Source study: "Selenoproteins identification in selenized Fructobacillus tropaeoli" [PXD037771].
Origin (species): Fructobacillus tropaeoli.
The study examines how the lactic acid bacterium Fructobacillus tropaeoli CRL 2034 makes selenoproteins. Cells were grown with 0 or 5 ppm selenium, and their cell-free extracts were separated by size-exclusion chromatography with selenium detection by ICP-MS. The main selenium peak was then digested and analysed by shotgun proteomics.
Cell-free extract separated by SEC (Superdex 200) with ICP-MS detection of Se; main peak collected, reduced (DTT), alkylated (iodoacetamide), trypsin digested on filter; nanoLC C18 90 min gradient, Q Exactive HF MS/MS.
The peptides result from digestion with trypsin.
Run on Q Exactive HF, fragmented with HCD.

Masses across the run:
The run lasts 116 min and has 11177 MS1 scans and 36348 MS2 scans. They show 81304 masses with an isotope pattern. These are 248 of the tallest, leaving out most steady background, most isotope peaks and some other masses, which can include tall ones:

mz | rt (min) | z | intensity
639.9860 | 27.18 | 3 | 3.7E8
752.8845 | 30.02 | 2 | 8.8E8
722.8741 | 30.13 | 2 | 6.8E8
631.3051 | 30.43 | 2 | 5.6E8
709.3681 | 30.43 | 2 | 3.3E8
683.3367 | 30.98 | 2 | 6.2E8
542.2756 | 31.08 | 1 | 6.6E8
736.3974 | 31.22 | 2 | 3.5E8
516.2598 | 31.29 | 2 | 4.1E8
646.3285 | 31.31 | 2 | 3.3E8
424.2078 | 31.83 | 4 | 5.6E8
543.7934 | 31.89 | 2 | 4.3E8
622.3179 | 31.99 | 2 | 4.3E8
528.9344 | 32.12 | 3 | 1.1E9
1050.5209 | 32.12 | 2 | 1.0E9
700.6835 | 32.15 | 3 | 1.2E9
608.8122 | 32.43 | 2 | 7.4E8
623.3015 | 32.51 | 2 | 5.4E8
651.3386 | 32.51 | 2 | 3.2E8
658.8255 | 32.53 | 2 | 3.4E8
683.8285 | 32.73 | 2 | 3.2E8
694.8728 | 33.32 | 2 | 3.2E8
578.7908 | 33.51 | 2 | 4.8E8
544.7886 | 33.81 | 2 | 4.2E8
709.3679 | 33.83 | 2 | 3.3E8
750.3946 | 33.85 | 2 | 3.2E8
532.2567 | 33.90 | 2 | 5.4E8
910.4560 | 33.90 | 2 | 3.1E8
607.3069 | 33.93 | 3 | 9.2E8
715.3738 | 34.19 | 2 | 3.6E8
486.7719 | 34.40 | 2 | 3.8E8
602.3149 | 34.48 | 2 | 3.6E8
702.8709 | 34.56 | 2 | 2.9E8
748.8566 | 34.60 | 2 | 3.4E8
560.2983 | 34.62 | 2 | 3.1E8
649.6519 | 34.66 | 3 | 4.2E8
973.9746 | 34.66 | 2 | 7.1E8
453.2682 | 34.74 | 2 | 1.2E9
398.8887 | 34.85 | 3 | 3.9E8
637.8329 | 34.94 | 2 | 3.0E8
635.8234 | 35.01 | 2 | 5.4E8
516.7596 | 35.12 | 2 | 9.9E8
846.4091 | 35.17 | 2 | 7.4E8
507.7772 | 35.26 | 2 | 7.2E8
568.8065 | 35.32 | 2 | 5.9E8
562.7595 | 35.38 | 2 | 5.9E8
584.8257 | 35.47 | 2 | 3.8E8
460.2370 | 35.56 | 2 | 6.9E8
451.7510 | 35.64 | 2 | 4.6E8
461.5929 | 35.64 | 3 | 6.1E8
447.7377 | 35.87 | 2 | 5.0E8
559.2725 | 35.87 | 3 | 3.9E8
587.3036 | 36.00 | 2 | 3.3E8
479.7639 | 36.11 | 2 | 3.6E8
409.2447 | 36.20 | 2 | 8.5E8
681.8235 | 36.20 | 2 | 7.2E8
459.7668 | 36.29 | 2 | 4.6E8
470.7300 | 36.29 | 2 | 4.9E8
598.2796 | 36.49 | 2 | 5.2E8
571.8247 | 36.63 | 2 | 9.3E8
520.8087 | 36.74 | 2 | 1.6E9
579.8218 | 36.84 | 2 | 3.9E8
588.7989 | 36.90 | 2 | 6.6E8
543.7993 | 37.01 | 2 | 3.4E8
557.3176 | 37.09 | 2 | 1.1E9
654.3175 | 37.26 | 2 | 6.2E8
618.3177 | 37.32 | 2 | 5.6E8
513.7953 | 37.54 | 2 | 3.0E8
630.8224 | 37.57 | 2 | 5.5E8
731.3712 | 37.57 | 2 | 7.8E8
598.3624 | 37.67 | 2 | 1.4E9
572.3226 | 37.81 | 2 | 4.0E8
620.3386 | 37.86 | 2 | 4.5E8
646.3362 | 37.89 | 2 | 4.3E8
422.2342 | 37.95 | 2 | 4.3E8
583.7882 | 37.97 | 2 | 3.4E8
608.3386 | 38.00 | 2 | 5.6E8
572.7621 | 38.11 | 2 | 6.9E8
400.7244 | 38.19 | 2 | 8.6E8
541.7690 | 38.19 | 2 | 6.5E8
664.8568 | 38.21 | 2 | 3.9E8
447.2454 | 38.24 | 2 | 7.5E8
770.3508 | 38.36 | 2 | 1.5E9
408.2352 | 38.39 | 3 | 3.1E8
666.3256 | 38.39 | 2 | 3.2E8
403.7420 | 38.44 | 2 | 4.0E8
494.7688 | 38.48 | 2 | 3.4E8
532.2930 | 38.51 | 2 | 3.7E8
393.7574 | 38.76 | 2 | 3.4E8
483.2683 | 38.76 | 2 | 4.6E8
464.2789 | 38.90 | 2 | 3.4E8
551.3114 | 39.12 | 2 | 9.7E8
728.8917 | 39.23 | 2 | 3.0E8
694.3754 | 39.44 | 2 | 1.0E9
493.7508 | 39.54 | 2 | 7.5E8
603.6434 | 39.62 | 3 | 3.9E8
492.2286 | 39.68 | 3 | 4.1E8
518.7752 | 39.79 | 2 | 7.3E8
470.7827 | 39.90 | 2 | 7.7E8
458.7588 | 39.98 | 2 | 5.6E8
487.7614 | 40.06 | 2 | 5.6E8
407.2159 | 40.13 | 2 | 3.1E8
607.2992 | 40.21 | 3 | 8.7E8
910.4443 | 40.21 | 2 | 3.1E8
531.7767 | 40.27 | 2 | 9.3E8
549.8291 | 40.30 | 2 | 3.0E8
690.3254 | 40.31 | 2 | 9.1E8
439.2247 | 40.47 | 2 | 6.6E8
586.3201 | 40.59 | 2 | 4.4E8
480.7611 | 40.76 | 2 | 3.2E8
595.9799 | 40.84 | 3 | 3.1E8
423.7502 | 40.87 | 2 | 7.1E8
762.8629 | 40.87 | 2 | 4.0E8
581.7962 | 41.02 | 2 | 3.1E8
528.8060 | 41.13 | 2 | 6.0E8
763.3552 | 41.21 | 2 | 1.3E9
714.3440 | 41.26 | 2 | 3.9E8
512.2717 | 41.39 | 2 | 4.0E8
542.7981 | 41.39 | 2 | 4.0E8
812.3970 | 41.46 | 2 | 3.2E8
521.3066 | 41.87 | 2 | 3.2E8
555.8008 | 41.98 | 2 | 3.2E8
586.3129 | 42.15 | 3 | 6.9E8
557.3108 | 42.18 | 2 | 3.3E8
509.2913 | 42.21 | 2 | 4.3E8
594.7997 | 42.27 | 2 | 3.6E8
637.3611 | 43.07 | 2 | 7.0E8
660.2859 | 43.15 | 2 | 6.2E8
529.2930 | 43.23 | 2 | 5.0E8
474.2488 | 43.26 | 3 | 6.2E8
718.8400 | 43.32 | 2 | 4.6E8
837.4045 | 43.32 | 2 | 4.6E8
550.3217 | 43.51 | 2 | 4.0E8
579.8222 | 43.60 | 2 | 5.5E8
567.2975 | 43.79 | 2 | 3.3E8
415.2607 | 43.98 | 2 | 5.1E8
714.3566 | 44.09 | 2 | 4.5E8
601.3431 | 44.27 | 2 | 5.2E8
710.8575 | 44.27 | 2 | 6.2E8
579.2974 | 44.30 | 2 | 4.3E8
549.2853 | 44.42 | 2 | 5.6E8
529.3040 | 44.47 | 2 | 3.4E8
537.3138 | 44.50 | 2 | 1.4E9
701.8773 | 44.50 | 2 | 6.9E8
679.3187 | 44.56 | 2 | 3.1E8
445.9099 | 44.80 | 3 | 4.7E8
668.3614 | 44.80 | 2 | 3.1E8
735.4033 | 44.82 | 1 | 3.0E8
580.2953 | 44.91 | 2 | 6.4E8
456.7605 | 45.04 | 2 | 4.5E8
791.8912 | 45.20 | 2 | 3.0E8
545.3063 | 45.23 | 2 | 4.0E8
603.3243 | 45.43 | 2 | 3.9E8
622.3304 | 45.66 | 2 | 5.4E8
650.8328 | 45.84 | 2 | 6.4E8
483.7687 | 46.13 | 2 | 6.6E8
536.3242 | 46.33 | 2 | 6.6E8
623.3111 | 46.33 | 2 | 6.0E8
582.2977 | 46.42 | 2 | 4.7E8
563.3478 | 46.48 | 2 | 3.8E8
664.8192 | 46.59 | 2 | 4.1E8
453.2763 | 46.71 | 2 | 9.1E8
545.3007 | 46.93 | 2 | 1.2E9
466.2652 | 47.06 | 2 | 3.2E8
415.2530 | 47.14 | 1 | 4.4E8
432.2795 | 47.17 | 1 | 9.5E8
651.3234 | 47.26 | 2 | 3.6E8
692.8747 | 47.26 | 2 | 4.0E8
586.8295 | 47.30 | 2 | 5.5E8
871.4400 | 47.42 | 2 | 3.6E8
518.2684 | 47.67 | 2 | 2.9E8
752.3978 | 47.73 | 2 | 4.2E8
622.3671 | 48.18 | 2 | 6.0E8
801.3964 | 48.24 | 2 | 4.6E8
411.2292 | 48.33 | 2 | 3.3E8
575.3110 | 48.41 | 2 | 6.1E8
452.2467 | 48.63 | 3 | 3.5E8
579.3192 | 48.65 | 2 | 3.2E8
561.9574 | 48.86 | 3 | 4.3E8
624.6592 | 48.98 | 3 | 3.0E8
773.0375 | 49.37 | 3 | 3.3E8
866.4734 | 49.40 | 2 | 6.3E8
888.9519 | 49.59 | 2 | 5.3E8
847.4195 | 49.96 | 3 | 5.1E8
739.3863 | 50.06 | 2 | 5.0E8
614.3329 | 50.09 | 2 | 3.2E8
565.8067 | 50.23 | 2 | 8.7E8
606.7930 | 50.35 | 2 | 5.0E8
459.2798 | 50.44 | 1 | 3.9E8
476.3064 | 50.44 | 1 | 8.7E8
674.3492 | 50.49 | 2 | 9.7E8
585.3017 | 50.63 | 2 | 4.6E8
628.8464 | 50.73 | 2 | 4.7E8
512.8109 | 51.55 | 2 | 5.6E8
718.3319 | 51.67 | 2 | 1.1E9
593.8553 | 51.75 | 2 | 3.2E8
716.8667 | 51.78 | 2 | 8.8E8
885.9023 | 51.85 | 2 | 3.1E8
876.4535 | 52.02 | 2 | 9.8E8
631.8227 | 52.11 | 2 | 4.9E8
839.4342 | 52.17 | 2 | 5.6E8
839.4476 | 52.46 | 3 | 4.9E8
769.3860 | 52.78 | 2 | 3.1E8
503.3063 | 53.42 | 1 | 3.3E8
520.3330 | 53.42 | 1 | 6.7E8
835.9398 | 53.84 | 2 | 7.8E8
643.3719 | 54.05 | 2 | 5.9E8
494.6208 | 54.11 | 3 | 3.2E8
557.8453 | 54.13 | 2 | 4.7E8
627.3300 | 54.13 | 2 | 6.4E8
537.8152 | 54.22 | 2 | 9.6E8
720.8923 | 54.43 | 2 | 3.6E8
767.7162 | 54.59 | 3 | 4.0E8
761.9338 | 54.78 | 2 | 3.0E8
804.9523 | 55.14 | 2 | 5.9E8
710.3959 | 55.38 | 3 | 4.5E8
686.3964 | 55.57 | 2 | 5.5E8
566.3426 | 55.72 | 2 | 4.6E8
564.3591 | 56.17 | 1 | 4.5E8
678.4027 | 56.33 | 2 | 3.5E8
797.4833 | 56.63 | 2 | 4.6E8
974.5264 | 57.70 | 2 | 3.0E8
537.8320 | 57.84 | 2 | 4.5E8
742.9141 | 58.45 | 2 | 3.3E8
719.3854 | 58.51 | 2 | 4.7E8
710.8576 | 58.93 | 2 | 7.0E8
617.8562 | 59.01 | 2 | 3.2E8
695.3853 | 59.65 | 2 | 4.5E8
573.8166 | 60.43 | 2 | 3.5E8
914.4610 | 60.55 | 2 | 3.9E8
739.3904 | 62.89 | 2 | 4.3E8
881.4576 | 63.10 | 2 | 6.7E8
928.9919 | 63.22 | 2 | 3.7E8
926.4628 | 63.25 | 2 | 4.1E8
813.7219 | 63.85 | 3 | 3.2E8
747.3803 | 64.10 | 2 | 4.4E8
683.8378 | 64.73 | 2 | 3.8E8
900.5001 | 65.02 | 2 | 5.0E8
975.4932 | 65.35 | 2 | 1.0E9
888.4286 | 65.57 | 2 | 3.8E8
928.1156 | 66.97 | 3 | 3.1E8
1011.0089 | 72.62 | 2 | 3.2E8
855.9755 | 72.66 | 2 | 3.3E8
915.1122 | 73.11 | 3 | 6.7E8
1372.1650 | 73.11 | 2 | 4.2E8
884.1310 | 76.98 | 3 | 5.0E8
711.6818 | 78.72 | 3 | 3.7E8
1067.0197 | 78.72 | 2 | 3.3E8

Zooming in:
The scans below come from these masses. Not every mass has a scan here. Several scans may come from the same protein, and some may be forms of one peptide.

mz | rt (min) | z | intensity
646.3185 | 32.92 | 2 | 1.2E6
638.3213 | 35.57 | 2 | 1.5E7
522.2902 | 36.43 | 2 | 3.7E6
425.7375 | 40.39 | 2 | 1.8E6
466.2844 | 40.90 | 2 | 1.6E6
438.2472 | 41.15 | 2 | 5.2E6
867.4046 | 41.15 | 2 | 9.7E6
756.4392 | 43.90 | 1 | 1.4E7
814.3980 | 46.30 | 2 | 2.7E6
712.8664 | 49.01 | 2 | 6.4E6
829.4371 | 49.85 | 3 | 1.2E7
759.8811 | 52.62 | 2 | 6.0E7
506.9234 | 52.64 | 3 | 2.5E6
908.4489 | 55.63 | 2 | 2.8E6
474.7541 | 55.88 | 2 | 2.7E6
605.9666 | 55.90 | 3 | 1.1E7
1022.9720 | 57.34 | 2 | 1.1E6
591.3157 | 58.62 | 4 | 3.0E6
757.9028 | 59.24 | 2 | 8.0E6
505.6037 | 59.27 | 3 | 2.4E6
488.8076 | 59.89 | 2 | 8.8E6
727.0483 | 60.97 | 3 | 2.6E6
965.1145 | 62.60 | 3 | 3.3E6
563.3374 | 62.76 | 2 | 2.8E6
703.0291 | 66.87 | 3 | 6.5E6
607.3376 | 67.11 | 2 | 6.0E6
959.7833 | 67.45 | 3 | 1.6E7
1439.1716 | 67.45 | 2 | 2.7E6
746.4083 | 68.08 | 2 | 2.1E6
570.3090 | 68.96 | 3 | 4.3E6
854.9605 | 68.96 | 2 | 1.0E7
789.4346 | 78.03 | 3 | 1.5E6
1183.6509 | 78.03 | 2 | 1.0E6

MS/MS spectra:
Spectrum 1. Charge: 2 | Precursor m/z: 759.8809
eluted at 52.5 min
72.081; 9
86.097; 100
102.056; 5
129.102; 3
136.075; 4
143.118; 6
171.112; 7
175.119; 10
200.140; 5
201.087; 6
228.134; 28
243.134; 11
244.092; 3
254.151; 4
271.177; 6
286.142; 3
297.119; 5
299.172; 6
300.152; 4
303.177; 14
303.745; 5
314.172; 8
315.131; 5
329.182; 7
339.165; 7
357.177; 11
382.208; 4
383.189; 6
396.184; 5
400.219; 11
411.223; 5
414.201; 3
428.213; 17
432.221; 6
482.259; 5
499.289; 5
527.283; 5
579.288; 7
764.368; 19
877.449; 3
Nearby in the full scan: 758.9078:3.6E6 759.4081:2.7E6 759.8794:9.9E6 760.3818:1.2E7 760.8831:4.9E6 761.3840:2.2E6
Ion assignments: L/I immonium 86.097; b3 228.134; y7 764.368; b5 428.213; y3 303.177; a5 400.219; internal LE 243.134; b4 357.177; y1 175.119; V immonium 72.081; internal LEA 314.172; y5 579.288; internal GL 171.112; a4 329.182; b4-H2O 339.165; internal IGQ 299.172; internal EA 201.087; y4 432.221; internal GL-CO 143.118; a3 200.140; a6 499.289; b6 527.283; E immonium 102.056; internal DIGQ 414.201; internal AVD 286.142; y8 877.449
Match: GGLEAVDIGQFEGAR
Reliability: confident, 99%
Alternatives: -
From: Amino acid ABC transporter permease (FTRO_0041740, A0A3F3HB76)

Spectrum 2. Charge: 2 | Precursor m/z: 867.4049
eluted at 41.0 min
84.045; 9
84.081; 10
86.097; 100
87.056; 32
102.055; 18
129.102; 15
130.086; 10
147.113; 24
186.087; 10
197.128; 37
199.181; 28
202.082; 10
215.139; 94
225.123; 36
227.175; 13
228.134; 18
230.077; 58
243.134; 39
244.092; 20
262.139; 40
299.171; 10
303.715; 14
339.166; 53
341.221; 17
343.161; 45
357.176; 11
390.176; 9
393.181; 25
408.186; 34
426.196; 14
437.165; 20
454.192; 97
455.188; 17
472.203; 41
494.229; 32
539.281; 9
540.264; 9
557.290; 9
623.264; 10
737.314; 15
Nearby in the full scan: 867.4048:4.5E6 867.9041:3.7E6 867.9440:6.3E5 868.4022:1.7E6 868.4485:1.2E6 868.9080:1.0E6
Ion assignments: L/I immonium 86.097; b4-H2O 454.192; a2 215.139; internal ND 230.077; b3-H2O 339.166; internal LND 343.161; b4 472.203; y2 262.139; b2 243.134; b2-H2O 225.123; N immonium 87.056; y4 494.229; y3 393.181; y1 147.113; internal NE 244.092; a1 102.055; internal LN 228.134; y1-H2O 129.102; y6 737.314; b3 357.176; y1-NH3 130.086; y5 623.264; internal GQ 186.087; K-NH3 immonium 84.081; internal ND-CO 202.082; internal LGQ 299.171; E-H2O immonium 84.045
Match: ELNDLGQVQNETMDK
Reliability: confident, 99%
Alternatives: -
From: histidine kinase (FTRO_0060210, A0A3F3H0F3)

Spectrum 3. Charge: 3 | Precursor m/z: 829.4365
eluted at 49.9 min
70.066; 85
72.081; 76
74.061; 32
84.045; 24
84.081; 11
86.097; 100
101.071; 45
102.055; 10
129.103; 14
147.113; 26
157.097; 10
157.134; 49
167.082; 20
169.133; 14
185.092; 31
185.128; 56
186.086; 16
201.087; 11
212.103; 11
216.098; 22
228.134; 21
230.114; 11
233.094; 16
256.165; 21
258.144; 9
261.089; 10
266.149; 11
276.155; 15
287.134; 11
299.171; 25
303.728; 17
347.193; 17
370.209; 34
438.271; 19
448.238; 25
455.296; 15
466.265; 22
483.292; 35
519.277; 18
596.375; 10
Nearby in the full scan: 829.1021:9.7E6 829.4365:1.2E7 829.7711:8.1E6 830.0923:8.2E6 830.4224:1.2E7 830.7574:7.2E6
Ion assignments: no assignments
Match: no reliable match

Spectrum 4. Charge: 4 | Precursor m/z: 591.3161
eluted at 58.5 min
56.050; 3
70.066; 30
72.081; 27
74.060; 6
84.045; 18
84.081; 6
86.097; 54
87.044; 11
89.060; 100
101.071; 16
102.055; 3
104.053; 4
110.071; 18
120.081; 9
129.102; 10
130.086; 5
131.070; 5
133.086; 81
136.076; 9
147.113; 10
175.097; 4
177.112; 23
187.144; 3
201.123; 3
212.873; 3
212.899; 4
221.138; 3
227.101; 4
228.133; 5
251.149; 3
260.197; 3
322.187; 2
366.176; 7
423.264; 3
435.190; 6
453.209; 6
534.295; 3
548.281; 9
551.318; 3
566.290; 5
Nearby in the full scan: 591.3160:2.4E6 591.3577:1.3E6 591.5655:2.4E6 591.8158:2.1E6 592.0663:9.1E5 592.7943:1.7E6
Ion assignments: no assignments
Match: none found

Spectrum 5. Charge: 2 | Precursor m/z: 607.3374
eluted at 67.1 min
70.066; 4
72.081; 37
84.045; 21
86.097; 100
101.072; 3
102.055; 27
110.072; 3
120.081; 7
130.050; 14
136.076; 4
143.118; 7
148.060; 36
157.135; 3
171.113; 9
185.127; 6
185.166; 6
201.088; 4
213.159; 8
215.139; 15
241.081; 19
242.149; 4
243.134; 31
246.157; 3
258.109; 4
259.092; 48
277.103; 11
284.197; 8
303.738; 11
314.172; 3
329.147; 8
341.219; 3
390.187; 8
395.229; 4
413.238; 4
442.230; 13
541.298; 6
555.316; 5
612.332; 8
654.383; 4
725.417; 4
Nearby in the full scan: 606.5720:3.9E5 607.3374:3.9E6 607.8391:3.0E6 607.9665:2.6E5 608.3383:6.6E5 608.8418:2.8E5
Ion assignments: L/I immonium 86.097; y2-H2O 259.092; V immonium 72.081; y1 148.060; internal LE 243.134; E immonium 102.055; E-H2O immonium 84.045; internal LE-CO 215.139; y1-H2O 130.050; b4 442.230; y2 277.103; internal VA 171.113; internal LVA 284.197; internal AEQ 329.147; internal LV 213.159; y3 390.187; internal VA-CO 143.118; internal LV-CO 185.166; b2 185.127; b5 555.316; b7 725.417; b6 654.383; internal QL 242.149; internal AVLE 413.238; internal AE 201.088; internal EQ 258.109; Q immonium 101.072; b3 314.172; a2 157.135; internal QLV 341.219
Match: IAEQLVAVLEE
Reliability: confident, 99%
Alternatives: -
From: Lysophospholipase L1 or related esterase. Includes spore coat protein LipC/YcsK (TesA) (R53137_KAKDMLNK_00198, A0ABN9YMK5)

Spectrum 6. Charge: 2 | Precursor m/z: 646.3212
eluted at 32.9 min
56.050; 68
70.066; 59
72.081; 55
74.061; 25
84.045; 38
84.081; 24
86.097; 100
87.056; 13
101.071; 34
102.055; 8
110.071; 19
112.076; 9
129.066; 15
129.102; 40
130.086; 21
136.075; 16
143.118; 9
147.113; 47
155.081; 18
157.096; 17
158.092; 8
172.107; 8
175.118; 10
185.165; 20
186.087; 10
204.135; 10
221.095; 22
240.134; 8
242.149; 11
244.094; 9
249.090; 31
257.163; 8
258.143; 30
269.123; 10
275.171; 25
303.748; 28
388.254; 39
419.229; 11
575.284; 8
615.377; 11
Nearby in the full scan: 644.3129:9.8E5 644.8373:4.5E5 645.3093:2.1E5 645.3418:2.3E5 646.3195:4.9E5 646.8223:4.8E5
Ion assignments: L/I immonium 86.097; y1 147.113; y1-H2O 129.102; y3 388.254; E-H2O immonium 84.045; Q immonium 101.071; b2 249.090; y2-NH3 258.143; T immonium 74.061; y2 275.171; K-NH3 immonium 84.081; a2 221.095; y1-NH3 130.086; N immonium 87.056; y5 615.377; E immonium 102.055; y2-H2O 257.163
Match: M[+15.9949]TNNAENILQK
Reliability: confident, 99%
Alternatives: -
From: Serine--tRNA ligase (serS, A0A3F3H1T6)

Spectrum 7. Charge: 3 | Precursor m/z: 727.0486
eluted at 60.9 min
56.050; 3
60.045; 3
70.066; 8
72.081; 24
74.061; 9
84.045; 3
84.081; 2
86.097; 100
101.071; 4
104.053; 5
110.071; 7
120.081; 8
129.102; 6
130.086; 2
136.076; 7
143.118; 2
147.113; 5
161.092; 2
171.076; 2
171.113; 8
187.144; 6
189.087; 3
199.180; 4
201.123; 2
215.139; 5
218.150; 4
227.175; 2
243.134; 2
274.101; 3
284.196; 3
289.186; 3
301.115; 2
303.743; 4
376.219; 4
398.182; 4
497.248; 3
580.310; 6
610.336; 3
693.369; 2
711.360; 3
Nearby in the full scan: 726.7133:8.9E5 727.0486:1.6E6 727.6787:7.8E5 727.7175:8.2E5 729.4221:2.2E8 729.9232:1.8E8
Ion assignments: L/I immonium 86.097; V immonium 72.081; y1^2 74.061; F immonium 120.081; b2 171.113; P immonium 70.066; H immonium 110.071; Y immonium 136.076; y1-H2O 129.102; y6 580.310; internal IT-CO 187.144; M immonium 104.053; y1 147.113; internal IT 215.139; y4 376.219; internal PYH 398.182; y2 218.150; internal PYHV 497.248; S immonium 60.045; b3 284.196; internal TGD 274.101; internal ST 189.087; internal PYHVI 610.336; y3 289.186; a2 143.118; y1-NH3 130.086; internal ST-CO 161.092; K-NH3 immonium 84.081; y2-NH3 201.123; internal ST-H2O 171.076
Match: LGLPYHVITLSTGDMGFSAAK selected as M+1
Reliability: fairly confident, 90%
Alternatives: -
From: Serine--tRNA ligase (serS, A0A3F3H1T6)

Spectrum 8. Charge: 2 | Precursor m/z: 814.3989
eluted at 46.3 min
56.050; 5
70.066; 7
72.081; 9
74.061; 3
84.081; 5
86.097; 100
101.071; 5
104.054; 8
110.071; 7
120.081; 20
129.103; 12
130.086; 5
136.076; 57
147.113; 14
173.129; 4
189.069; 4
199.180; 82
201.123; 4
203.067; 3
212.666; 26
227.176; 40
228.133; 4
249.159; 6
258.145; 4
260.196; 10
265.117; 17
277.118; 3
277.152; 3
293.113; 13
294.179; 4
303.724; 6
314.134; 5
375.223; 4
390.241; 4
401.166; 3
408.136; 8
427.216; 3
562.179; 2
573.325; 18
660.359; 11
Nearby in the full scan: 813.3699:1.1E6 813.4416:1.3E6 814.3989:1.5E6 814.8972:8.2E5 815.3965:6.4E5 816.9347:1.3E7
Ion assignments: L/I immonium 86.097; a2 199.180; Y immonium 136.076; b2 227.176; y5 573.325; internal YE-CO 265.117; y1 147.113; internal YE 293.113; y1-H2O 129.103; y6 660.359; y2 260.196; P immonium 70.066; internal IY-CO 249.159; y1-NH3 130.086; K-NH3 immonium 84.081; internal PTD 314.134; y3 375.223; b3 390.241; internal PTDL 427.216; T immonium 74.061; internal IY 277.152; internal SPTD 401.166
Match: LIYEDGNYSPTDLK
Reliability: confident, 99%
Alternatives: -
From: ATP-dependent RecD2 DNA helicase (recD2, A0ABM9MNI1)

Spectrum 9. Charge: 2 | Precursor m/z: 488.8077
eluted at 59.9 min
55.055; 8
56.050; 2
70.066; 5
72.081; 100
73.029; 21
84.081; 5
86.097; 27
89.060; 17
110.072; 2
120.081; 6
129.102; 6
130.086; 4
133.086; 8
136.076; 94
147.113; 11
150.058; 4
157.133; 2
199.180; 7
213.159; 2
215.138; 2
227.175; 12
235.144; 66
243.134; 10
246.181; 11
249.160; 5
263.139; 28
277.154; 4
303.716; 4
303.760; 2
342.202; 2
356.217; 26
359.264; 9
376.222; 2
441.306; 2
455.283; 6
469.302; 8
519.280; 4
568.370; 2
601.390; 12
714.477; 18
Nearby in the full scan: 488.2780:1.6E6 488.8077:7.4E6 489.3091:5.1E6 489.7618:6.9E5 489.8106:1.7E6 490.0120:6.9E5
Ion assignments: V immonium 72.081; Y immonium 136.076; a2 235.144; b2 263.139; L/I immonium 86.097; internal LLE 356.217; y6 714.477; y5 601.390; internal LL 227.175; y1 147.113; y2 246.181; internal LE 243.134; y3 359.264; internal LLEL 469.302; internal LL-CO 199.180; y1-H2O 129.102; internal LELV 455.283; internal YL-CO 249.160; K-NH3 immonium 84.081; y1-NH3 130.086; internal YL 277.154; internal YLLE 519.280; internal ELV 342.202; b3 376.222; internal LE-CO 215.138; internal LV 213.159
Match: VYLLELVK
Reliability: confident, 99%
Alternatives: -
From: Lysophospholipase L1 or related esterase. Includes spore coat protein LipC/YcsK (TesA) (R53137_KAKDMLNK_00198, A0ABN9YMK5)

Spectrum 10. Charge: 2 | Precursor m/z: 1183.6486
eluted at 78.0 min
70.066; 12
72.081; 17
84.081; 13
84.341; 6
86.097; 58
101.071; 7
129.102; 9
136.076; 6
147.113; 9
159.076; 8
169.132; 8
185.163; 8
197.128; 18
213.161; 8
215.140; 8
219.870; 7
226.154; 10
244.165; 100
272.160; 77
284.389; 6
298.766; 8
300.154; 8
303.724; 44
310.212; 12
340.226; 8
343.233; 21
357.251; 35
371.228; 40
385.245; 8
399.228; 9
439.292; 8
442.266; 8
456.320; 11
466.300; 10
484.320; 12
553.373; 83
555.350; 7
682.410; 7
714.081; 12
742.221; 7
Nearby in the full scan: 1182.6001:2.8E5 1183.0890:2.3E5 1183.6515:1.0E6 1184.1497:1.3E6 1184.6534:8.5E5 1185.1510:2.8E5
Ion assignments: y2 244.165; y5 553.373; b3 272.160; L/I immonium 86.097; b4 371.228; y3 357.251; a4 343.233; internal PV 197.128; V immonium 72.081; K-NH3 immonium 84.081; b5 484.320; internal LPV 310.212; P immonium 70.066; y4 456.320; y2-H2O 226.154; b5-H2O 466.300; y1-H2O 129.102; y1 147.113; internal LAD 300.154; b2 159.076; y3-NH3 340.226; internal LT 215.140; internal LV 213.161; internal LV-CO 185.163; y4-NH3 439.292; internal PV-CO 169.132; b6 555.350
Match: TGLVLADLTWSGDEELLPVLPK
Reliability: fairly confident, 90%
Alternatives: -
From: Lysophospholipase L1 or related esterase. Includes spore coat protein LipC/YcsK (TesA) (R53137_KAKDMLNK_00198, A0ABN9YMK5)

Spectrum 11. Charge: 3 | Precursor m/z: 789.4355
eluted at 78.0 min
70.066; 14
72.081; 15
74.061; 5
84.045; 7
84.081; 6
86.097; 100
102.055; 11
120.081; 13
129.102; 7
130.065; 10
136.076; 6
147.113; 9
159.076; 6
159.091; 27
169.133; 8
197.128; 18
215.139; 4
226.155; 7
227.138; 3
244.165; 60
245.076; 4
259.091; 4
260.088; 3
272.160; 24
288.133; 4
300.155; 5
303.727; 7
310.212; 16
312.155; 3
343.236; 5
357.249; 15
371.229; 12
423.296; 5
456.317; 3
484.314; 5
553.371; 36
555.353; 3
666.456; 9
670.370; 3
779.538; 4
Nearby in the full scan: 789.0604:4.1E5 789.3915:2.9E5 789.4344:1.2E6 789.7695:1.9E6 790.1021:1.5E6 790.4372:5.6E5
The same neutral mass as scan 10, in a different charge state and at about the same time. The peaks in common include that scan's b4, b5, b6, y1, y2, y3, y4 and y5.
Ion assignments: L/I immonium 86.097; y2 244.165; y5 553.371; W immonium 159.091; b3 272.160; internal PV 197.128; internal LPV 310.212; y3 357.249; V immonium 72.081; P immonium 70.066; b4 371.229; E immonium 102.055; y6 666.456; y1 147.113; internal PV-CO 169.133; E-H2O immonium 84.045; y1-H2O 129.102; y2-H2O 226.155; b2 159.076; K-NH3 immonium 84.081; y1^2 74.061; internal LAD 300.155; b5 484.314; a4 343.236; internal LLPV 423.296; internal EE 259.091; internal LT 215.139; internal DE 245.076; internal TW 288.133; y7 779.538; y2-NH3 227.138; internal SGD 260.088; b7 670.370; y4 456.317; b6 555.353
Match: TGLVLADLTWSGDEELLPVLPK
Reliability: confident, 99%
Alternatives: -
From: Lysophospholipase L1 or related esterase. Includes spore coat protein LipC/YcsK (TesA) (R53137_KAKDMLNK_00198, A0ABN9YMK5)

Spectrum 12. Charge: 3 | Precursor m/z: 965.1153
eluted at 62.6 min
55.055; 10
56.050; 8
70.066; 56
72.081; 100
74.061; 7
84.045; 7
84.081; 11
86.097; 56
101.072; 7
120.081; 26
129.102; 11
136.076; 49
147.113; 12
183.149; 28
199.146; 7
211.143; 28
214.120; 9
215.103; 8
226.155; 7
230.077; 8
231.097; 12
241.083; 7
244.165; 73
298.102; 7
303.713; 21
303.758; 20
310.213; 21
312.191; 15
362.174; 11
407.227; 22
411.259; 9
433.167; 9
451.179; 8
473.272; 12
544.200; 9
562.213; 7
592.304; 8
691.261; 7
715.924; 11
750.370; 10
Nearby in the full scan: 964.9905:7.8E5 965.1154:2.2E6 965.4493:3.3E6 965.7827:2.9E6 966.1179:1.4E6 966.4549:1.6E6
Ion assignments: V immonium 72.081; y2 244.165; P immonium 70.066; L/I immonium 86.097; Y immonium 136.076; internal PI 211.143; internal PI-CO 183.149; F immonium 120.081; y3 407.227; internal PIV 310.213; internal ITP 312.191; y1 147.113; a2 231.097; y1-H2O 129.102; K-NH3 immonium 84.081; y7 750.370; internal TPIV 411.259; internal VN 214.120; internal ND 230.077; internal EGYT 451.179; y5 592.304; b5-H2O 562.213; internal VV 199.146; y1^2 74.061; b2-H2O 241.083; y2-H2O 226.155; E-H2O immonium 84.045; Q immonium 101.072; b6-H2O 691.261; b3-H2O 298.102
Match: EEGYTEMITPIVVNDSAM[+15.9949]FGTGQYPK
Reliability: tentative, 50%
Alternatives: EEGYTEM[+15.9949]ITPIVVNDSAMFGTGQYPK (doubtful, 10%)
Too few site-determining ions to place the modification firmly.
From: Serine--tRNA ligase (serS, A0A3F3H1T6), if the peptide is right

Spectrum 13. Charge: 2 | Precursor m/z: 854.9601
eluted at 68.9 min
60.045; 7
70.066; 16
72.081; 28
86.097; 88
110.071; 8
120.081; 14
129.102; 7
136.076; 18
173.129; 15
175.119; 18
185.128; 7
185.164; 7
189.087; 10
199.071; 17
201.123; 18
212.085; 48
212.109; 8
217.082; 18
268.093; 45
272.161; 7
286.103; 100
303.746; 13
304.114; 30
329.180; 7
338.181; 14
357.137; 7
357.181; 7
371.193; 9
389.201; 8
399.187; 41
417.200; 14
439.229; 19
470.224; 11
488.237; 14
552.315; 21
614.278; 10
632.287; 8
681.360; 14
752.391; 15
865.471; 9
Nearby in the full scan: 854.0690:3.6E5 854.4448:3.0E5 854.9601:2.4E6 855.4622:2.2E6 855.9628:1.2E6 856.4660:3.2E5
Ion assignments: b3-H2O 286.103; L/I immonium 86.097; b4-H2O 399.187; b3 304.114; V immonium 72.081; y4 552.315; y3 439.229; b2 217.082; internal SL 201.123; y1 175.119; Y immonium 136.076; b2-H2O 199.071; y6 752.391; internal SL-CO 173.129; y2 338.181; b4 417.200; y5 681.360; b5 488.237; b5-H2O 470.224; a2 189.087; b7-H2O 614.278; y7 865.471; a4 389.201; b7 632.287; internal LASG 329.180; S immonium 60.045; internal SLA 272.161; internal LA 185.128
Match: DTSLASGIVLAELTYR
Reliability: confident, 99%
Alternatives: -
From: Amino acid ABC transporter permease (FTRO_0041740, A0A3F3HB76)

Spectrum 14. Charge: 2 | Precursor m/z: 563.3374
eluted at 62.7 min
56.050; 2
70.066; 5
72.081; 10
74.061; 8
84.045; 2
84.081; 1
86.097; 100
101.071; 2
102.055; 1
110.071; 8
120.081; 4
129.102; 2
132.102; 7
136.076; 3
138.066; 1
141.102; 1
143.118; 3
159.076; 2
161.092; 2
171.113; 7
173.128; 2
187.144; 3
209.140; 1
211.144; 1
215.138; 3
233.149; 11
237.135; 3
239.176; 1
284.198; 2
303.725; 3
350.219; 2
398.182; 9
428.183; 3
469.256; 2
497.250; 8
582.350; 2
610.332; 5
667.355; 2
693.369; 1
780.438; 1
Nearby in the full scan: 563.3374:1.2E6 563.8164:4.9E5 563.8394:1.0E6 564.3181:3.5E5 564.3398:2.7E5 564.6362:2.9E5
Ion assignments: L/I immonium 86.097; y2 233.149; V immonium 72.081; internal PYH 398.182; T immonium 74.061; internal PYHV 497.250; H immonium 110.071; b2 171.113; y1 132.102; P immonium 70.066; internal PYHVI 610.332; y2-H2O 215.138; a2 143.118; internal HV 237.135; Y immonium 136.076; b3 284.198; internal HVI 350.219; internal HV-CO 209.140; b7 780.438; internal LP 211.144
Match: LGLPYHVITL
Reliability: confident, 99%
Alternatives: -
From: Serine--tRNA ligase (serS, A0A3F3H1T6)

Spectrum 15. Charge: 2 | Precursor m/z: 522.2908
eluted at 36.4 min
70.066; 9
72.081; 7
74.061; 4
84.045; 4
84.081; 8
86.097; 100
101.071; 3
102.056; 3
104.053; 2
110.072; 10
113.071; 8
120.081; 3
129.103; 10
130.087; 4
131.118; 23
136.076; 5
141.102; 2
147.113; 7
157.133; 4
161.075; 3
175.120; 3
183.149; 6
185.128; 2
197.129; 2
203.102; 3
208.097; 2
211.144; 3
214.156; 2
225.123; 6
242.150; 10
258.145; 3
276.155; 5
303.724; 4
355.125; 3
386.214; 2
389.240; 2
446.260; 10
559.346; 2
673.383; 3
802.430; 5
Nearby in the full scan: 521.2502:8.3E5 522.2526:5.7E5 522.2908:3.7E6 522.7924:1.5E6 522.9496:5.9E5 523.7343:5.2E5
Ion assignments: L/I immonium 86.097; y4 446.260; b2 242.150; y1-H2O 129.103; K-NH3 immonium 84.081; y1 147.113; b2-NH3 225.123; y2 276.155; y7 802.430; E-H2O immonium 84.045; y1-NH3 130.087; y6 673.383; Q immonium 101.071; y2-H2O 258.145; E immonium 102.056; y3 389.240; a2 214.156; y5 559.346
Match: LQENLGLEK
Reliability: confident, 99%
Alternatives: -
From: ATP-dependent RecD2 DNA helicase (recD2, A0ABM9MNI1)

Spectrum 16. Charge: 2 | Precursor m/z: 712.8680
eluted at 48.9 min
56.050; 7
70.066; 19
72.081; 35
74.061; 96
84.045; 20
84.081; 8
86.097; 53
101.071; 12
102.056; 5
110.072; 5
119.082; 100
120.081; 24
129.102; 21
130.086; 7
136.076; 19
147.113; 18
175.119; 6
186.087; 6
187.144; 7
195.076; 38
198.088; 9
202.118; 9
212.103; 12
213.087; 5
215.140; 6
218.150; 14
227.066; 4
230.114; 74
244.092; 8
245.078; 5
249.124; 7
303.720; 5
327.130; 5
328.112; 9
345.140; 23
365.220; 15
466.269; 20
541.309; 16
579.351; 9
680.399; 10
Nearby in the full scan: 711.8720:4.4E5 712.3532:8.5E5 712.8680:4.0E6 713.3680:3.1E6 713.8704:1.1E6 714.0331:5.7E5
Ion assignments: a1 74.061; b2 230.114; L/I immonium 86.097; F immonium 120.081; b3 345.140; y1-H2O 129.102; E-H2O immonium 84.045; y4 466.269; y1 147.113; y3 365.220; y2 218.150; Q immonium 101.071; b2-H2O 212.103; y6 680.399; a2 202.118; b3-NH3 328.112; y5 579.351; internal QD 244.092; K-NH3 immonium 84.081; y1-NH3 130.086; internal TF 249.124; internal TL-CO 187.144; internal TL 215.140; b3-H2O 327.130; E immonium 102.056; internal DE 245.078; b2-NH3 213.087; internal DE-H2O 227.066
Match: TQDEGTLTLTFAK
Reliability: confident, 99%
Alternatives: -
From: Lysophospholipase L1 or related esterase. Includes spore coat protein LipC/YcsK (TesA) (R53137_KAKDMLNK_00198, A0ABN9YMK5)

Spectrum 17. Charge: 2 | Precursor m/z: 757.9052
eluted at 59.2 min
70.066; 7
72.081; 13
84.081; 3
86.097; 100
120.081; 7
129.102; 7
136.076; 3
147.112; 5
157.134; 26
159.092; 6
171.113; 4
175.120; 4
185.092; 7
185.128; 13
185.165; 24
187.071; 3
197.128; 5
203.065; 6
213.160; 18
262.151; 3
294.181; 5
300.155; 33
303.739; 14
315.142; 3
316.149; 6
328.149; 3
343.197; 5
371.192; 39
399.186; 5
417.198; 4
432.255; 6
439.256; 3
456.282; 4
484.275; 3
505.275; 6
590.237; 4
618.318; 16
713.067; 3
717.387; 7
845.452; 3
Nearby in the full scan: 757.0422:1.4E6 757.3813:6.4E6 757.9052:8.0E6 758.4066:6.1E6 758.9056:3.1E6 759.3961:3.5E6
Ion assignments: L/I immonium 86.097; b4 371.192; b3 300.155; a2 157.134; y6 618.318; b2 185.128; V immonium 72.081; y7 717.387; W immonium 159.092; y4 432.255; a4 343.197; a5 456.282; y1 175.120; internal GI 171.113; y2 262.151; internal DA 187.071; internal WQ 315.142; y8 845.452; b5 484.275
Match: AIDALWQVGEGISR
Reliability: confident, 99%
Alternatives: -
From: Lysophospholipase L1 or related esterase. Includes spore coat protein LipC/YcsK (TesA) (R53137_KAKDMLNK_00198, A0ABN9YMK5)

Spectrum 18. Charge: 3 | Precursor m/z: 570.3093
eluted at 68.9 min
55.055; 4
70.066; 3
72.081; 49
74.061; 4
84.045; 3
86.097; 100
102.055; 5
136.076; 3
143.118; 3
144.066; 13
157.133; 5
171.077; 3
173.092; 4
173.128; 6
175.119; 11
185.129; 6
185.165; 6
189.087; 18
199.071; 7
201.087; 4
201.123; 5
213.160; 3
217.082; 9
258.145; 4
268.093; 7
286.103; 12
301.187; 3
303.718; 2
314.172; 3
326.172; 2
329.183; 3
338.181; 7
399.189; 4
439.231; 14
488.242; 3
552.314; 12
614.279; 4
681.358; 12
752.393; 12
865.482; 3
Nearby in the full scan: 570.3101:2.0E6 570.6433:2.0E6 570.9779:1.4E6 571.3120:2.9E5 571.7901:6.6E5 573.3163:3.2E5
The same neutral mass as scan 13, in a different charge state and at about the same time. The peaks in common include that scan's b2, y1, y2, y3, y4, y5, y6 and y7.
Ion assignments: L/I immonium 86.097; V immonium 72.081; a2 189.087; y3 439.231; y6 752.393; y4 552.314; b3-H2O 286.103; y5 681.358; y1 175.119; b2 217.082; y2 338.181; b2-H2O 199.071; internal IV-CO 185.165; internal LA 185.129; internal SL-CO 173.128; internal LA-CO 157.133; internal SL 201.123; E immonium 102.055; b4-H2O 399.189; internal AE 201.087; internal SGI 258.145; T immonium 74.061; b7-H2O 614.279; internal AE-CO 173.092; Y immonium 136.076; internal IV 213.160; internal LASG 329.183; E-H2O immonium 84.045; y7 865.482; internal LAE 314.172
Match: DTSLASGIVLAELTYR
Reliability: confident, 99%
Alternatives: -
From: Amino acid ABC transporter permease (FTRO_0041740, A0A3F3HB76)

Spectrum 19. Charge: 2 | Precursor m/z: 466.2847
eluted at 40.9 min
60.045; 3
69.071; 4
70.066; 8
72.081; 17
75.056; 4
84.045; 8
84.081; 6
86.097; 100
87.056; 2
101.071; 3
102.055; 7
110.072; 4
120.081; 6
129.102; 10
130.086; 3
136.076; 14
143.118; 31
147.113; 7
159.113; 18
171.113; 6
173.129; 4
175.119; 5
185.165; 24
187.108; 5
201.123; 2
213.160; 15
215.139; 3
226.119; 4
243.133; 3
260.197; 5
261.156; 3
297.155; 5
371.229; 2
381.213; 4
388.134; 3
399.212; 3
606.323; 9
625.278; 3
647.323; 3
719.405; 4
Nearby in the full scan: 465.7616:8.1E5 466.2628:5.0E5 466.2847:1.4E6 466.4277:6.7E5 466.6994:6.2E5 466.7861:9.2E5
Ion assignments: L/I immonium 86.097; a2 185.165; V immonium 72.081; b2 213.160; Y immonium 136.076; y1-H2O 129.102; y5 606.323; Q-NH3 immonium 84.045; P immonium 70.066; y1 147.113; K-NH3 immonium 84.081; internal PQA 297.155; y6 719.405; y3 381.213; internal PQ 226.119; y1-NH3 130.086; Q immonium 101.071
Match: IVLPQAYK
Reliability: tentative, 60%
Alternatives: -
From: Amino acid ABC transporter permease (FTRO_0041740, A0A3F3HB76), if the peptide is right

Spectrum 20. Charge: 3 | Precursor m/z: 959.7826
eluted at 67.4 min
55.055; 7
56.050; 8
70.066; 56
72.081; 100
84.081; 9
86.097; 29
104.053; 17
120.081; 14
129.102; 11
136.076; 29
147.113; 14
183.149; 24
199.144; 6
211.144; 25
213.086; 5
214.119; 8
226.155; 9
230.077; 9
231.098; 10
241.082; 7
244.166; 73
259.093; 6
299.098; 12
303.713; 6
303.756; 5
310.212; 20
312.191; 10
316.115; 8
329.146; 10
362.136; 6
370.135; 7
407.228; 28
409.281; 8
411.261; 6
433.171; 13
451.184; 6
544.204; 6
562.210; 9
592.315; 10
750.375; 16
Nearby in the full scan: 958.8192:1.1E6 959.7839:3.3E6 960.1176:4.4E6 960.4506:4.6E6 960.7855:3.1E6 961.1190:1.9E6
Ion assignments: V immonium 72.081; y2 244.166; P immonium 70.066; Y immonium 136.076; L/I immonium 86.097; y3 407.228; internal PI 211.144; internal PI-CO 183.149; internal PIV 310.212; M immonium 104.053; y7 750.375; F immonium 120.081; y1 147.113; y1-H2O 129.102; internal VND 329.146; a2 231.098; internal ITP 312.191; y5 592.315; internal ND 230.077; y2-H2O 226.155; K-NH3 immonium 84.081; b5-H2O 562.210; internal VN 214.119; internal PIVV 409.281; b3 316.115; b2-H2O 241.082; internal TPIV 411.261; internal TEM 362.136; b2 259.093; internal VV 199.144; internal EGYT 451.184
Match: EEGYTEMITPIVVNDSAMFGTGQYPK
Reliability: fairly confident, 90%
Alternatives: -
From: Serine--tRNA ligase (serS, A0A3F3H1T6)

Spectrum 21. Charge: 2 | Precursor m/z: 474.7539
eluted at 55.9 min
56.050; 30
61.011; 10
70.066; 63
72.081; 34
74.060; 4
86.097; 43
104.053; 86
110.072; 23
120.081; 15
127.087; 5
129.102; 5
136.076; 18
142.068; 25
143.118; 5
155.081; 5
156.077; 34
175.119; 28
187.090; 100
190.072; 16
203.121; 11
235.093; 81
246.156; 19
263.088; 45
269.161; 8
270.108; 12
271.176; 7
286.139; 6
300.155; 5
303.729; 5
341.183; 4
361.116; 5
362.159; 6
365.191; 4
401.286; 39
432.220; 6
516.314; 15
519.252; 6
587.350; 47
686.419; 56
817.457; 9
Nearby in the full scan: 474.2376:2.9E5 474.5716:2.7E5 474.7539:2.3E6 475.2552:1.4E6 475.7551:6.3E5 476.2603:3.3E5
Ion assignments: M immonium 104.053; a2 235.093; y6 686.419; y5 587.350; b2 263.088; L/I immonium 86.097; y3 401.286; V immonium 72.081; y1 175.119; y4 516.314; y7 817.457; y2-NH3 271.176; internal VAD 286.139; b3 362.159; internal ADL 300.155
Match: MMVADLLR
Reliability: confident, 99%
Alternatives: -
From: Lysophospholipase L1 or related esterase. Includes spore coat protein LipC/YcsK (TesA) (R53137_KAKDMLNK_00198, A0ABN9YMK5)

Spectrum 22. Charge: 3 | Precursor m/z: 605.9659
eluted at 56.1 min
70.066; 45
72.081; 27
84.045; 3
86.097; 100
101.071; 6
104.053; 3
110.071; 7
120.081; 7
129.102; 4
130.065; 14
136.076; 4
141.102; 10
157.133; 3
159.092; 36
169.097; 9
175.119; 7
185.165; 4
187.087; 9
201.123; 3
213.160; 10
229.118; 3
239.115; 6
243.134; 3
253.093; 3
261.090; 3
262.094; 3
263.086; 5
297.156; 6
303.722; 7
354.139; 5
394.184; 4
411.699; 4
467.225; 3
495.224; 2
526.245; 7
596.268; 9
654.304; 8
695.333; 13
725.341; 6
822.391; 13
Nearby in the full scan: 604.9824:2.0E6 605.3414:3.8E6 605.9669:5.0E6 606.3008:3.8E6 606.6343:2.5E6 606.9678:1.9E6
Ion assignments: L/I immonium 86.097; P immonium 70.066; W immonium 159.092; V immonium 72.081; y7 822.391; b6 695.333; internal PA-CO 141.102; internal PA 169.097; b5 596.268; y5 654.304; y4 526.245; y1 175.119; H immonium 110.071; Q immonium 101.071; y6 725.341; b2 239.115; internal PAQ 297.156; b3 354.139; y7^2 411.699; Y immonium 136.076; b4 467.225; M immonium 104.053; internal DL-CO 201.123; E-H2O immonium 84.045; internal LE 243.134; internal DL 229.118; internal HD 253.093; internal HDLE 495.224
Match: THDLEVWLPAQGMYR
Reliability: confident, 99%
Alternatives: -
From: Serine--tRNA ligase (serS, A0A3F3H1T6)

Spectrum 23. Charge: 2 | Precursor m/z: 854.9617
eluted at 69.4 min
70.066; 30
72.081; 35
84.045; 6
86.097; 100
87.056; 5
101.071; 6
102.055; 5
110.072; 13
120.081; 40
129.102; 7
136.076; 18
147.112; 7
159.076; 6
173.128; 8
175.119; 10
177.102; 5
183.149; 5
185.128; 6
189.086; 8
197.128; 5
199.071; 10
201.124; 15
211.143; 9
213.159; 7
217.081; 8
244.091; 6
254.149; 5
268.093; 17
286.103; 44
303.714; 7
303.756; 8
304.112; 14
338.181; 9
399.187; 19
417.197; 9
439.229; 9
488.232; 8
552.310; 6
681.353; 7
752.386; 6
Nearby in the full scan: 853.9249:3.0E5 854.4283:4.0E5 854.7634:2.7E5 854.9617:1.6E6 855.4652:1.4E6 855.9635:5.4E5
The same neutral mass as scan 18, at another charge. Shared peaks include scan 18's b2, y1, y2, y3, y4, y5 and y6.
Ion assignments: L/I immonium 86.097; b3-H2O 286.103; V immonium 72.081; b4-H2O 399.187; Y immonium 136.076; internal SL 201.124; b3 304.112; y1 175.119; b2-H2O 199.071; b4 417.197; y2 338.181; y3 439.229; internal SL-CO 173.128; b2 217.081; b5 488.232; a2 189.086; internal IV 213.159; y5 681.353; y6 752.386; y4 552.310; internal LA 185.128; internal AS 159.076; E-H2O immonium 84.045; E immonium 102.055
Match: DTSLASGIVLAELTYR
Reliability: confident, 99%
Alternatives: -
From: Amino acid ABC transporter permease (FTRO_0041740, A0A3F3HB76)

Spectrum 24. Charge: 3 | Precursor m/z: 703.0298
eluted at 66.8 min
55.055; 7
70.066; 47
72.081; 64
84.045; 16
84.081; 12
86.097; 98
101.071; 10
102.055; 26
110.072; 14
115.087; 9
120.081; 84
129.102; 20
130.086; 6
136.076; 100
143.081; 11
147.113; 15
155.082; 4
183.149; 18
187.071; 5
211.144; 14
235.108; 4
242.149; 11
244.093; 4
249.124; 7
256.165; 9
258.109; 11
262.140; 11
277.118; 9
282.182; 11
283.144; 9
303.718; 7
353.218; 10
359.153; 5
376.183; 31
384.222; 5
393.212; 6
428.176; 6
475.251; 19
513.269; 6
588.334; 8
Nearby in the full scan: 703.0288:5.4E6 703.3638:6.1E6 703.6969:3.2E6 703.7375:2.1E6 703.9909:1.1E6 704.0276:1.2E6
Ion assignments: no assignments
Match: none found

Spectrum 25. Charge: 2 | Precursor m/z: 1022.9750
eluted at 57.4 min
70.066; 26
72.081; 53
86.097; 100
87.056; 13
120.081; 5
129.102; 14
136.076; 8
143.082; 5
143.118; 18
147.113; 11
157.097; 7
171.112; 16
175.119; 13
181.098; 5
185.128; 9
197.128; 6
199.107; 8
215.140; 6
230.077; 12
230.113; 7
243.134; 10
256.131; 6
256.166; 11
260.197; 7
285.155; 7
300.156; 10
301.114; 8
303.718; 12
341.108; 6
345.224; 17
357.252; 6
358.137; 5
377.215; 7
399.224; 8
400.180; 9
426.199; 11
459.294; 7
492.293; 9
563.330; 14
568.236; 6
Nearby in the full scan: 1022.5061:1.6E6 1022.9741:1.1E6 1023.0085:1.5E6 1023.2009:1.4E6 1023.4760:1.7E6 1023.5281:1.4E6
Ion assignments: L/I immonium 86.097; a2 143.118; y3 345.224; b2 171.112; y5 563.330; y1 175.119; N immonium 87.056; internal ND 230.077; y4 492.293; b4 400.180; internal NDA 301.114; Y immonium 136.076; b3 285.155; b6-NH3 568.236; F immonium 120.081
Match: GLNDANYGASDQEFAFGLR
Reliability: fairly confident, 85%
Alternatives: -
From: Lysophospholipase L1 or related esterase. Includes spore coat protein LipC/YcsK (TesA) (R53137_KAKDMLNK_00198, A0ABN9YMK5)

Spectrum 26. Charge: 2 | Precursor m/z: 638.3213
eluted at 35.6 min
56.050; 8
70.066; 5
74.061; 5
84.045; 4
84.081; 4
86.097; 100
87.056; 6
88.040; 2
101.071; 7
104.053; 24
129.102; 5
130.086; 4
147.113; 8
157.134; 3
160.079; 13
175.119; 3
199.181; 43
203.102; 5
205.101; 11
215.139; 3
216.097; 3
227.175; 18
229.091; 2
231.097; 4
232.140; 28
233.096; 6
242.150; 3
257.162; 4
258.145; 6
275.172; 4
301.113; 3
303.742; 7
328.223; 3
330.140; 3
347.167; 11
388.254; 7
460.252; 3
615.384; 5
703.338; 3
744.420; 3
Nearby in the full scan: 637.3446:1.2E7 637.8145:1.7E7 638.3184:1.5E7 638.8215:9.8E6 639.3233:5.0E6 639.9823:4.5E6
Relative to scan 6, the neutral mass is about 16.00 Da lighter. Shared peaks include scan 6's y1, y2, y3 and y5. Moved by the same mass: that scan's b2 to 233.096.
Ion assignments: L/I immonium 86.097; internal IL-CO 199.181; M immonium 104.053; internal IL 227.175; a2 205.101; y1 147.113; Q immonium 101.071; y3 388.254; N immonium 87.056; y2-NH3 258.145; b2 233.096; y1-H2O 129.102; y5 615.384; T immonium 74.061; y2 275.172; y2-H2O 257.162; K-NH3 immonium 84.081; y1-NH3 130.086; E-H2O immonium 84.045; y6 744.420; internal TNN 330.140; internal TN 216.097; internal LQ 242.150; internal NN 229.091
Match: MTNNAENILQK
Reliability: confident, 99%
Alternatives: -
From: Serine--tRNA ligase (serS, A0A3F3H1T6)

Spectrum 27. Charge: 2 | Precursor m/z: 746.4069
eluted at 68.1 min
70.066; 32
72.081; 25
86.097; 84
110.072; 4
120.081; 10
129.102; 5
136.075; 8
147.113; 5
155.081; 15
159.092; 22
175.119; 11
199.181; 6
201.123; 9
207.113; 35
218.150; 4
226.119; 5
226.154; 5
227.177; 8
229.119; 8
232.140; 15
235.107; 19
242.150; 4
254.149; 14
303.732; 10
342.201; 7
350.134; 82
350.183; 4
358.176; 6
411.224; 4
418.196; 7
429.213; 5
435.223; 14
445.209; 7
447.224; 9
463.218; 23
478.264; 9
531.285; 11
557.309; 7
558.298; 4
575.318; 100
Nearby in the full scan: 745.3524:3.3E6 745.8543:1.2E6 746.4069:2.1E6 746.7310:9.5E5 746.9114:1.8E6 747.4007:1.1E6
Ion assignments: y5 575.318; L/I immonium 86.097; b3 350.134; a2 207.113; P immonium 70.066; b4 463.218; b2 235.107; a4 435.223; F immonium 120.081; y4 478.264; y2-NH3 201.123; internal DL 229.119; Y immonium 136.075; internal LI 227.177; b4-H2O 445.209; internal DLI 342.201; internal LI-CO 199.181; internal PPY 358.176; y1-H2O 129.102; internal PPYA 429.213; y1 147.113; y2 218.150
Match: SFDLILLDPPYAK
Reliability: confident, 99%
Alternatives: -
From: 16S rRNA G966 N2-methylase RsmD (RsmD) (FTRO_0030370, A0A3F3H257)

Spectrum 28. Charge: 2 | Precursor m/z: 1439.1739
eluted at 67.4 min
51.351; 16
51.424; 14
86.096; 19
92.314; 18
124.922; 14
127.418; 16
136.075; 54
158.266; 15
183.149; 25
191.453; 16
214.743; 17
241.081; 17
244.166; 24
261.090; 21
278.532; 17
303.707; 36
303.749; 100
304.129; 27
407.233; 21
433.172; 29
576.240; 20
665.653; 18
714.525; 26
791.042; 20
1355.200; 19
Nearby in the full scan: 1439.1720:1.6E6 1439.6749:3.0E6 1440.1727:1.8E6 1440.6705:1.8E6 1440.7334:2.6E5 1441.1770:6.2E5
Ion assignments: Y immonium 136.075; y2 244.166; y3 407.233; L/I immonium 86.096; b2-H2O 241.081
Match: EEGYTEMITPIVVNDSAMFGTGQYPK
Reliability: tentative, 60%
Alternatives: -
From: Serine--tRNA ligase (serS, A0A3F3H1T6), if the peptide is right

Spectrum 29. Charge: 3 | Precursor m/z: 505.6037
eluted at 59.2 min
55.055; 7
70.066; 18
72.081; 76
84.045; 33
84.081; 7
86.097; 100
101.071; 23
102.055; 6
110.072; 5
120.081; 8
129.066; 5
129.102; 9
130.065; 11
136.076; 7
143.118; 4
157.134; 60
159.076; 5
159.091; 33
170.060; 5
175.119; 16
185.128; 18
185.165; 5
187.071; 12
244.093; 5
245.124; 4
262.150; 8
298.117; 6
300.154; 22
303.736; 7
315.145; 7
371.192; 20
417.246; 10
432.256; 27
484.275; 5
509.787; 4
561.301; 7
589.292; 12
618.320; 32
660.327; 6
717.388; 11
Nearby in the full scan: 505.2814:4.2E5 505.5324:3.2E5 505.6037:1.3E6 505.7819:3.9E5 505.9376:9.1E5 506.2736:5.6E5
Same neutral mass as scan 17, at another charge and at about the same time. The peaks in common include that scan's b3, b4, b5, y1, y2, y4, y6 and y7.
Ion assignments: L/I immonium 86.097; V immonium 72.081; a2 157.134; W immonium 159.091; E-H2O immonium 84.045; y6 618.320; y4 432.256; Q immonium 101.071; b3 300.154; b4 371.192; b2 185.128; y1 175.119; internal DA 187.071; y7 717.388; y2 262.150; internal WQ 315.145; y5 561.301; E immonium 102.055; b5 484.275; internal DA-CO 159.076; internal GEG 244.093; y2-NH3 245.124
Match: AIDALWQVGEGISR
Reliability: confident, 99%
Alternatives: -
From: Lysophospholipase L1 or related esterase. Includes spore coat protein LipC/YcsK (TesA) (R53137_KAKDMLNK_00198, A0ABN9YMK5)

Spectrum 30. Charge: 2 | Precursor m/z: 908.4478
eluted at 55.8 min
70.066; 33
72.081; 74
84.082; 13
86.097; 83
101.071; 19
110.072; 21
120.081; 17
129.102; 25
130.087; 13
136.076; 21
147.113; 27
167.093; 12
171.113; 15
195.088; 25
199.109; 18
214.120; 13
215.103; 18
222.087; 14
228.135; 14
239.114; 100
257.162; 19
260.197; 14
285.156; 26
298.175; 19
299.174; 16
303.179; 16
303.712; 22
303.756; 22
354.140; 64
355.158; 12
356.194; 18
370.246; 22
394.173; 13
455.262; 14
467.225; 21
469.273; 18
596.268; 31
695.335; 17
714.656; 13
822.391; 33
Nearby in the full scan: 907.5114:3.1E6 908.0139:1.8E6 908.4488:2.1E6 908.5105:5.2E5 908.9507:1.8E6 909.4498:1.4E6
Same neutral mass as scan 22, in a different charge state and at about the same time. The peaks in common include that scan's b2, b3, b4, b5, b6 and y7.
Ion assignments: b2 239.114; L/I immonium 86.097; V immonium 72.081; b3 354.140; y7 822.391; P immonium 70.066; b5 596.268; b4 467.225; H immonium 110.072; Y immonium 136.076; Q immonium 101.071; b6 695.335
Match: THDLEVWLPAQGMYR
Reliability: fairly confident, 90%
Alternatives: -
From: Serine--tRNA ligase (serS, A0A3F3H1T6)

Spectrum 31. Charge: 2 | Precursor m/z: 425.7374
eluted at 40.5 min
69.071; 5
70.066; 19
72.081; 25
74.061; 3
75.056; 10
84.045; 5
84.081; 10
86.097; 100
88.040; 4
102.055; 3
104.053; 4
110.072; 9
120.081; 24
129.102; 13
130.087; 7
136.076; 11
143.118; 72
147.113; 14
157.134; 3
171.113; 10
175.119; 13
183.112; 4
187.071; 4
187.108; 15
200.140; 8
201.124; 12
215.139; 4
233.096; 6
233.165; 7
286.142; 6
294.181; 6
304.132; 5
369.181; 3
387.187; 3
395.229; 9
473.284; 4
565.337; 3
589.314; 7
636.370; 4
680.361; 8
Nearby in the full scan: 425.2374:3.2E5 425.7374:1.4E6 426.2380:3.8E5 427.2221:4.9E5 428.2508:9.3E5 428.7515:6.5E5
Ion assignments: L/I immonium 86.097; a2 143.118; V immonium 72.081; F immonium 120.081; y1 147.113; y1-H2O 129.102; internal VT 201.124; b2 171.113; K-NH3 immonium 84.081; y3 395.229; y6 680.361; y1-NH3 130.087; y2 294.181; b3 286.142; internal VT-H2O 183.112; D immonium 88.040; internal DA 187.071; T immonium 74.061; internal DAVT 387.187; y5 565.337
Match: GIDAVTFK
Reliability: confident, 99%
Alternatives: -
From: AcrR family (R53137_KAKDMLNK_00048, A0ABM9MLT3)

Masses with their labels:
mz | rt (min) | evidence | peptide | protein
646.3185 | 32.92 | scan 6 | M[+15.9949]TNNAENILQK | serS
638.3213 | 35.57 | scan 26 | MTNNAENILQK | serS
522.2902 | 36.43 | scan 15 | LQENLGLEK | recD2
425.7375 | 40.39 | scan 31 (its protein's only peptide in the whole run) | GIDAVTFK | AcrR family (A0ABM9MLT3) (rests on one peptide)
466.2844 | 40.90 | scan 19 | IVLPQAYK (uncertain) | Amino acid ABC transporter permease (A0A3F3HB76), if the peptide is right
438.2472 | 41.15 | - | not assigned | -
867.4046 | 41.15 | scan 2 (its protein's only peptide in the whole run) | ELNDLGQVQNETMDK | histidine kinase (A0A3F3H0F3) (rests on one peptide)
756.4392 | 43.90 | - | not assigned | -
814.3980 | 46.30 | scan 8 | LIYEDGNYSPTDLK | recD2
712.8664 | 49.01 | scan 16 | TQDEGTLTLTFAK | Lysophospholipase L1 or related esterase. Includes spore coat protein LipC/YcsK (TesA) (A0ABN9YMK5)
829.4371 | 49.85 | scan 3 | not assigned | -
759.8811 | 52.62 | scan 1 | GGLEAVDIGQFEGAR | Amino acid ABC transporter permease (A0A3F3HB76)
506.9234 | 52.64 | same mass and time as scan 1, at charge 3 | GGLEAVDIGQFEGAR | Amino acid ABC transporter permease (A0A3F3HB76)
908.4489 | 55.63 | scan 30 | THDLEVWLPAQGMYR | serS
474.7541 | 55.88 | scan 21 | MMVADLLR | Lysophospholipase L1 or related esterase. Includes spore coat protein LipC/YcsK (TesA) (A0ABN9YMK5)
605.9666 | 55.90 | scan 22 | THDLEVWLPAQGMYR | serS
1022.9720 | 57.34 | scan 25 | GLNDANYGASDQEFAFGLR | Lysophospholipase L1 or related esterase. Includes spore coat protein LipC/YcsK (TesA) (A0ABN9YMK5)
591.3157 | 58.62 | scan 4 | not assigned | -
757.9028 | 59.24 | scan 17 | AIDALWQVGEGISR | Lysophospholipase L1 or related esterase. Includes spore coat protein LipC/YcsK (TesA) (A0ABN9YMK5)
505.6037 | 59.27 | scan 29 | AIDALWQVGEGISR | Lysophospholipase L1 or related esterase. Includes spore coat protein LipC/YcsK (TesA) (A0ABN9YMK5)
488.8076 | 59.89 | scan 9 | VYLLELVK | Lysophospholipase L1 or related esterase. Includes spore coat protein LipC/YcsK (TesA) (A0ABN9YMK5)
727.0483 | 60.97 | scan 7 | LGLPYHVITLSTGDMGFSAAK selected as M+1 | serS
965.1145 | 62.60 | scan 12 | EEGYTEMITPIVVNDSAM[+15.9949]FGTGQYPK (only a guess) | serS, if the peptide is right
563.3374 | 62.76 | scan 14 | LGLPYHVITL | serS
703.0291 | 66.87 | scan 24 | not assigned | -
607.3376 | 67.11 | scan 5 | IAEQLVAVLEE | Lysophospholipase L1 or related esterase. Includes spore coat protein LipC/YcsK (TesA) (A0ABN9YMK5)
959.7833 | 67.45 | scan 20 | EEGYTEMITPIVVNDSAMFGTGQYPK | serS
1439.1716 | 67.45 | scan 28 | EEGYTEMITPIVVNDSAMFGTGQYPK (uncertain) | serS, if the peptide is right
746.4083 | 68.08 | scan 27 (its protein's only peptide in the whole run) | SFDLILLDPPYAK | 16S rRNA G966 N2-methylase RsmD (RsmD) (A0A3F3H257) (rests on one peptide)
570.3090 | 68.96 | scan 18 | DTSLASGIVLAELTYR | Amino acid ABC transporter permease (A0A3F3HB76)
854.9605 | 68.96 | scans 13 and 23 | DTSLASGIVLAELTYR | Amino acid ABC transporter permease (A0A3F3HB76)
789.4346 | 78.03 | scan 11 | TGLVLADLTWSGDEELLPVLPK | Lysophospholipase L1 or related esterase. Includes spore coat protein LipC/YcsK (TesA) (A0ABN9YMK5)
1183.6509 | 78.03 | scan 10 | TGLVLADLTWSGDEELLPVLPK | Lysophospholipase L1 or related esterase. Includes spore coat protein LipC/YcsK (TesA) (A0ABN9YMK5)

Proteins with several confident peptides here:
- Scans 1, 13, 18 and 23: 2 peptides of Amino acid ABC transporter permease (FTRO_0041740, A0A3F3HB76). These scans cover residues 110-124 and 160-175 of its 217 residues. Scan 19 may belong here too.
- Scans 5, 9, 10, 11, 16, 17, 21, 25 and 29: 7 peptides of Lysophospholipase L1 or related esterase. Includes spore coat protein LipC/YcsK (TesA) (R53137_KAKDMLNK_00198, A0ABN9YMK5). These scans cover residues 1-8, 35-47, 100-121, 190-203, 216-242 and 298-308 of its 308 residues.
- Scans 6, 7, 14, 20, 22, 26 and 30: 5 peptides of Serine--tRNA ligase (serS, A0A3F3H1T6). These scans cover residues 196-221 and 310-356 of its 436 residues. Scans 12 and 28 may belong here too.
- Scans 8 and 15: 2 peptides of ATP-dependent RecD2 DNA helicase (recD2, A0ABM9MNI1). These scans cover residues 149-157 and 280-293 of its 892 residues.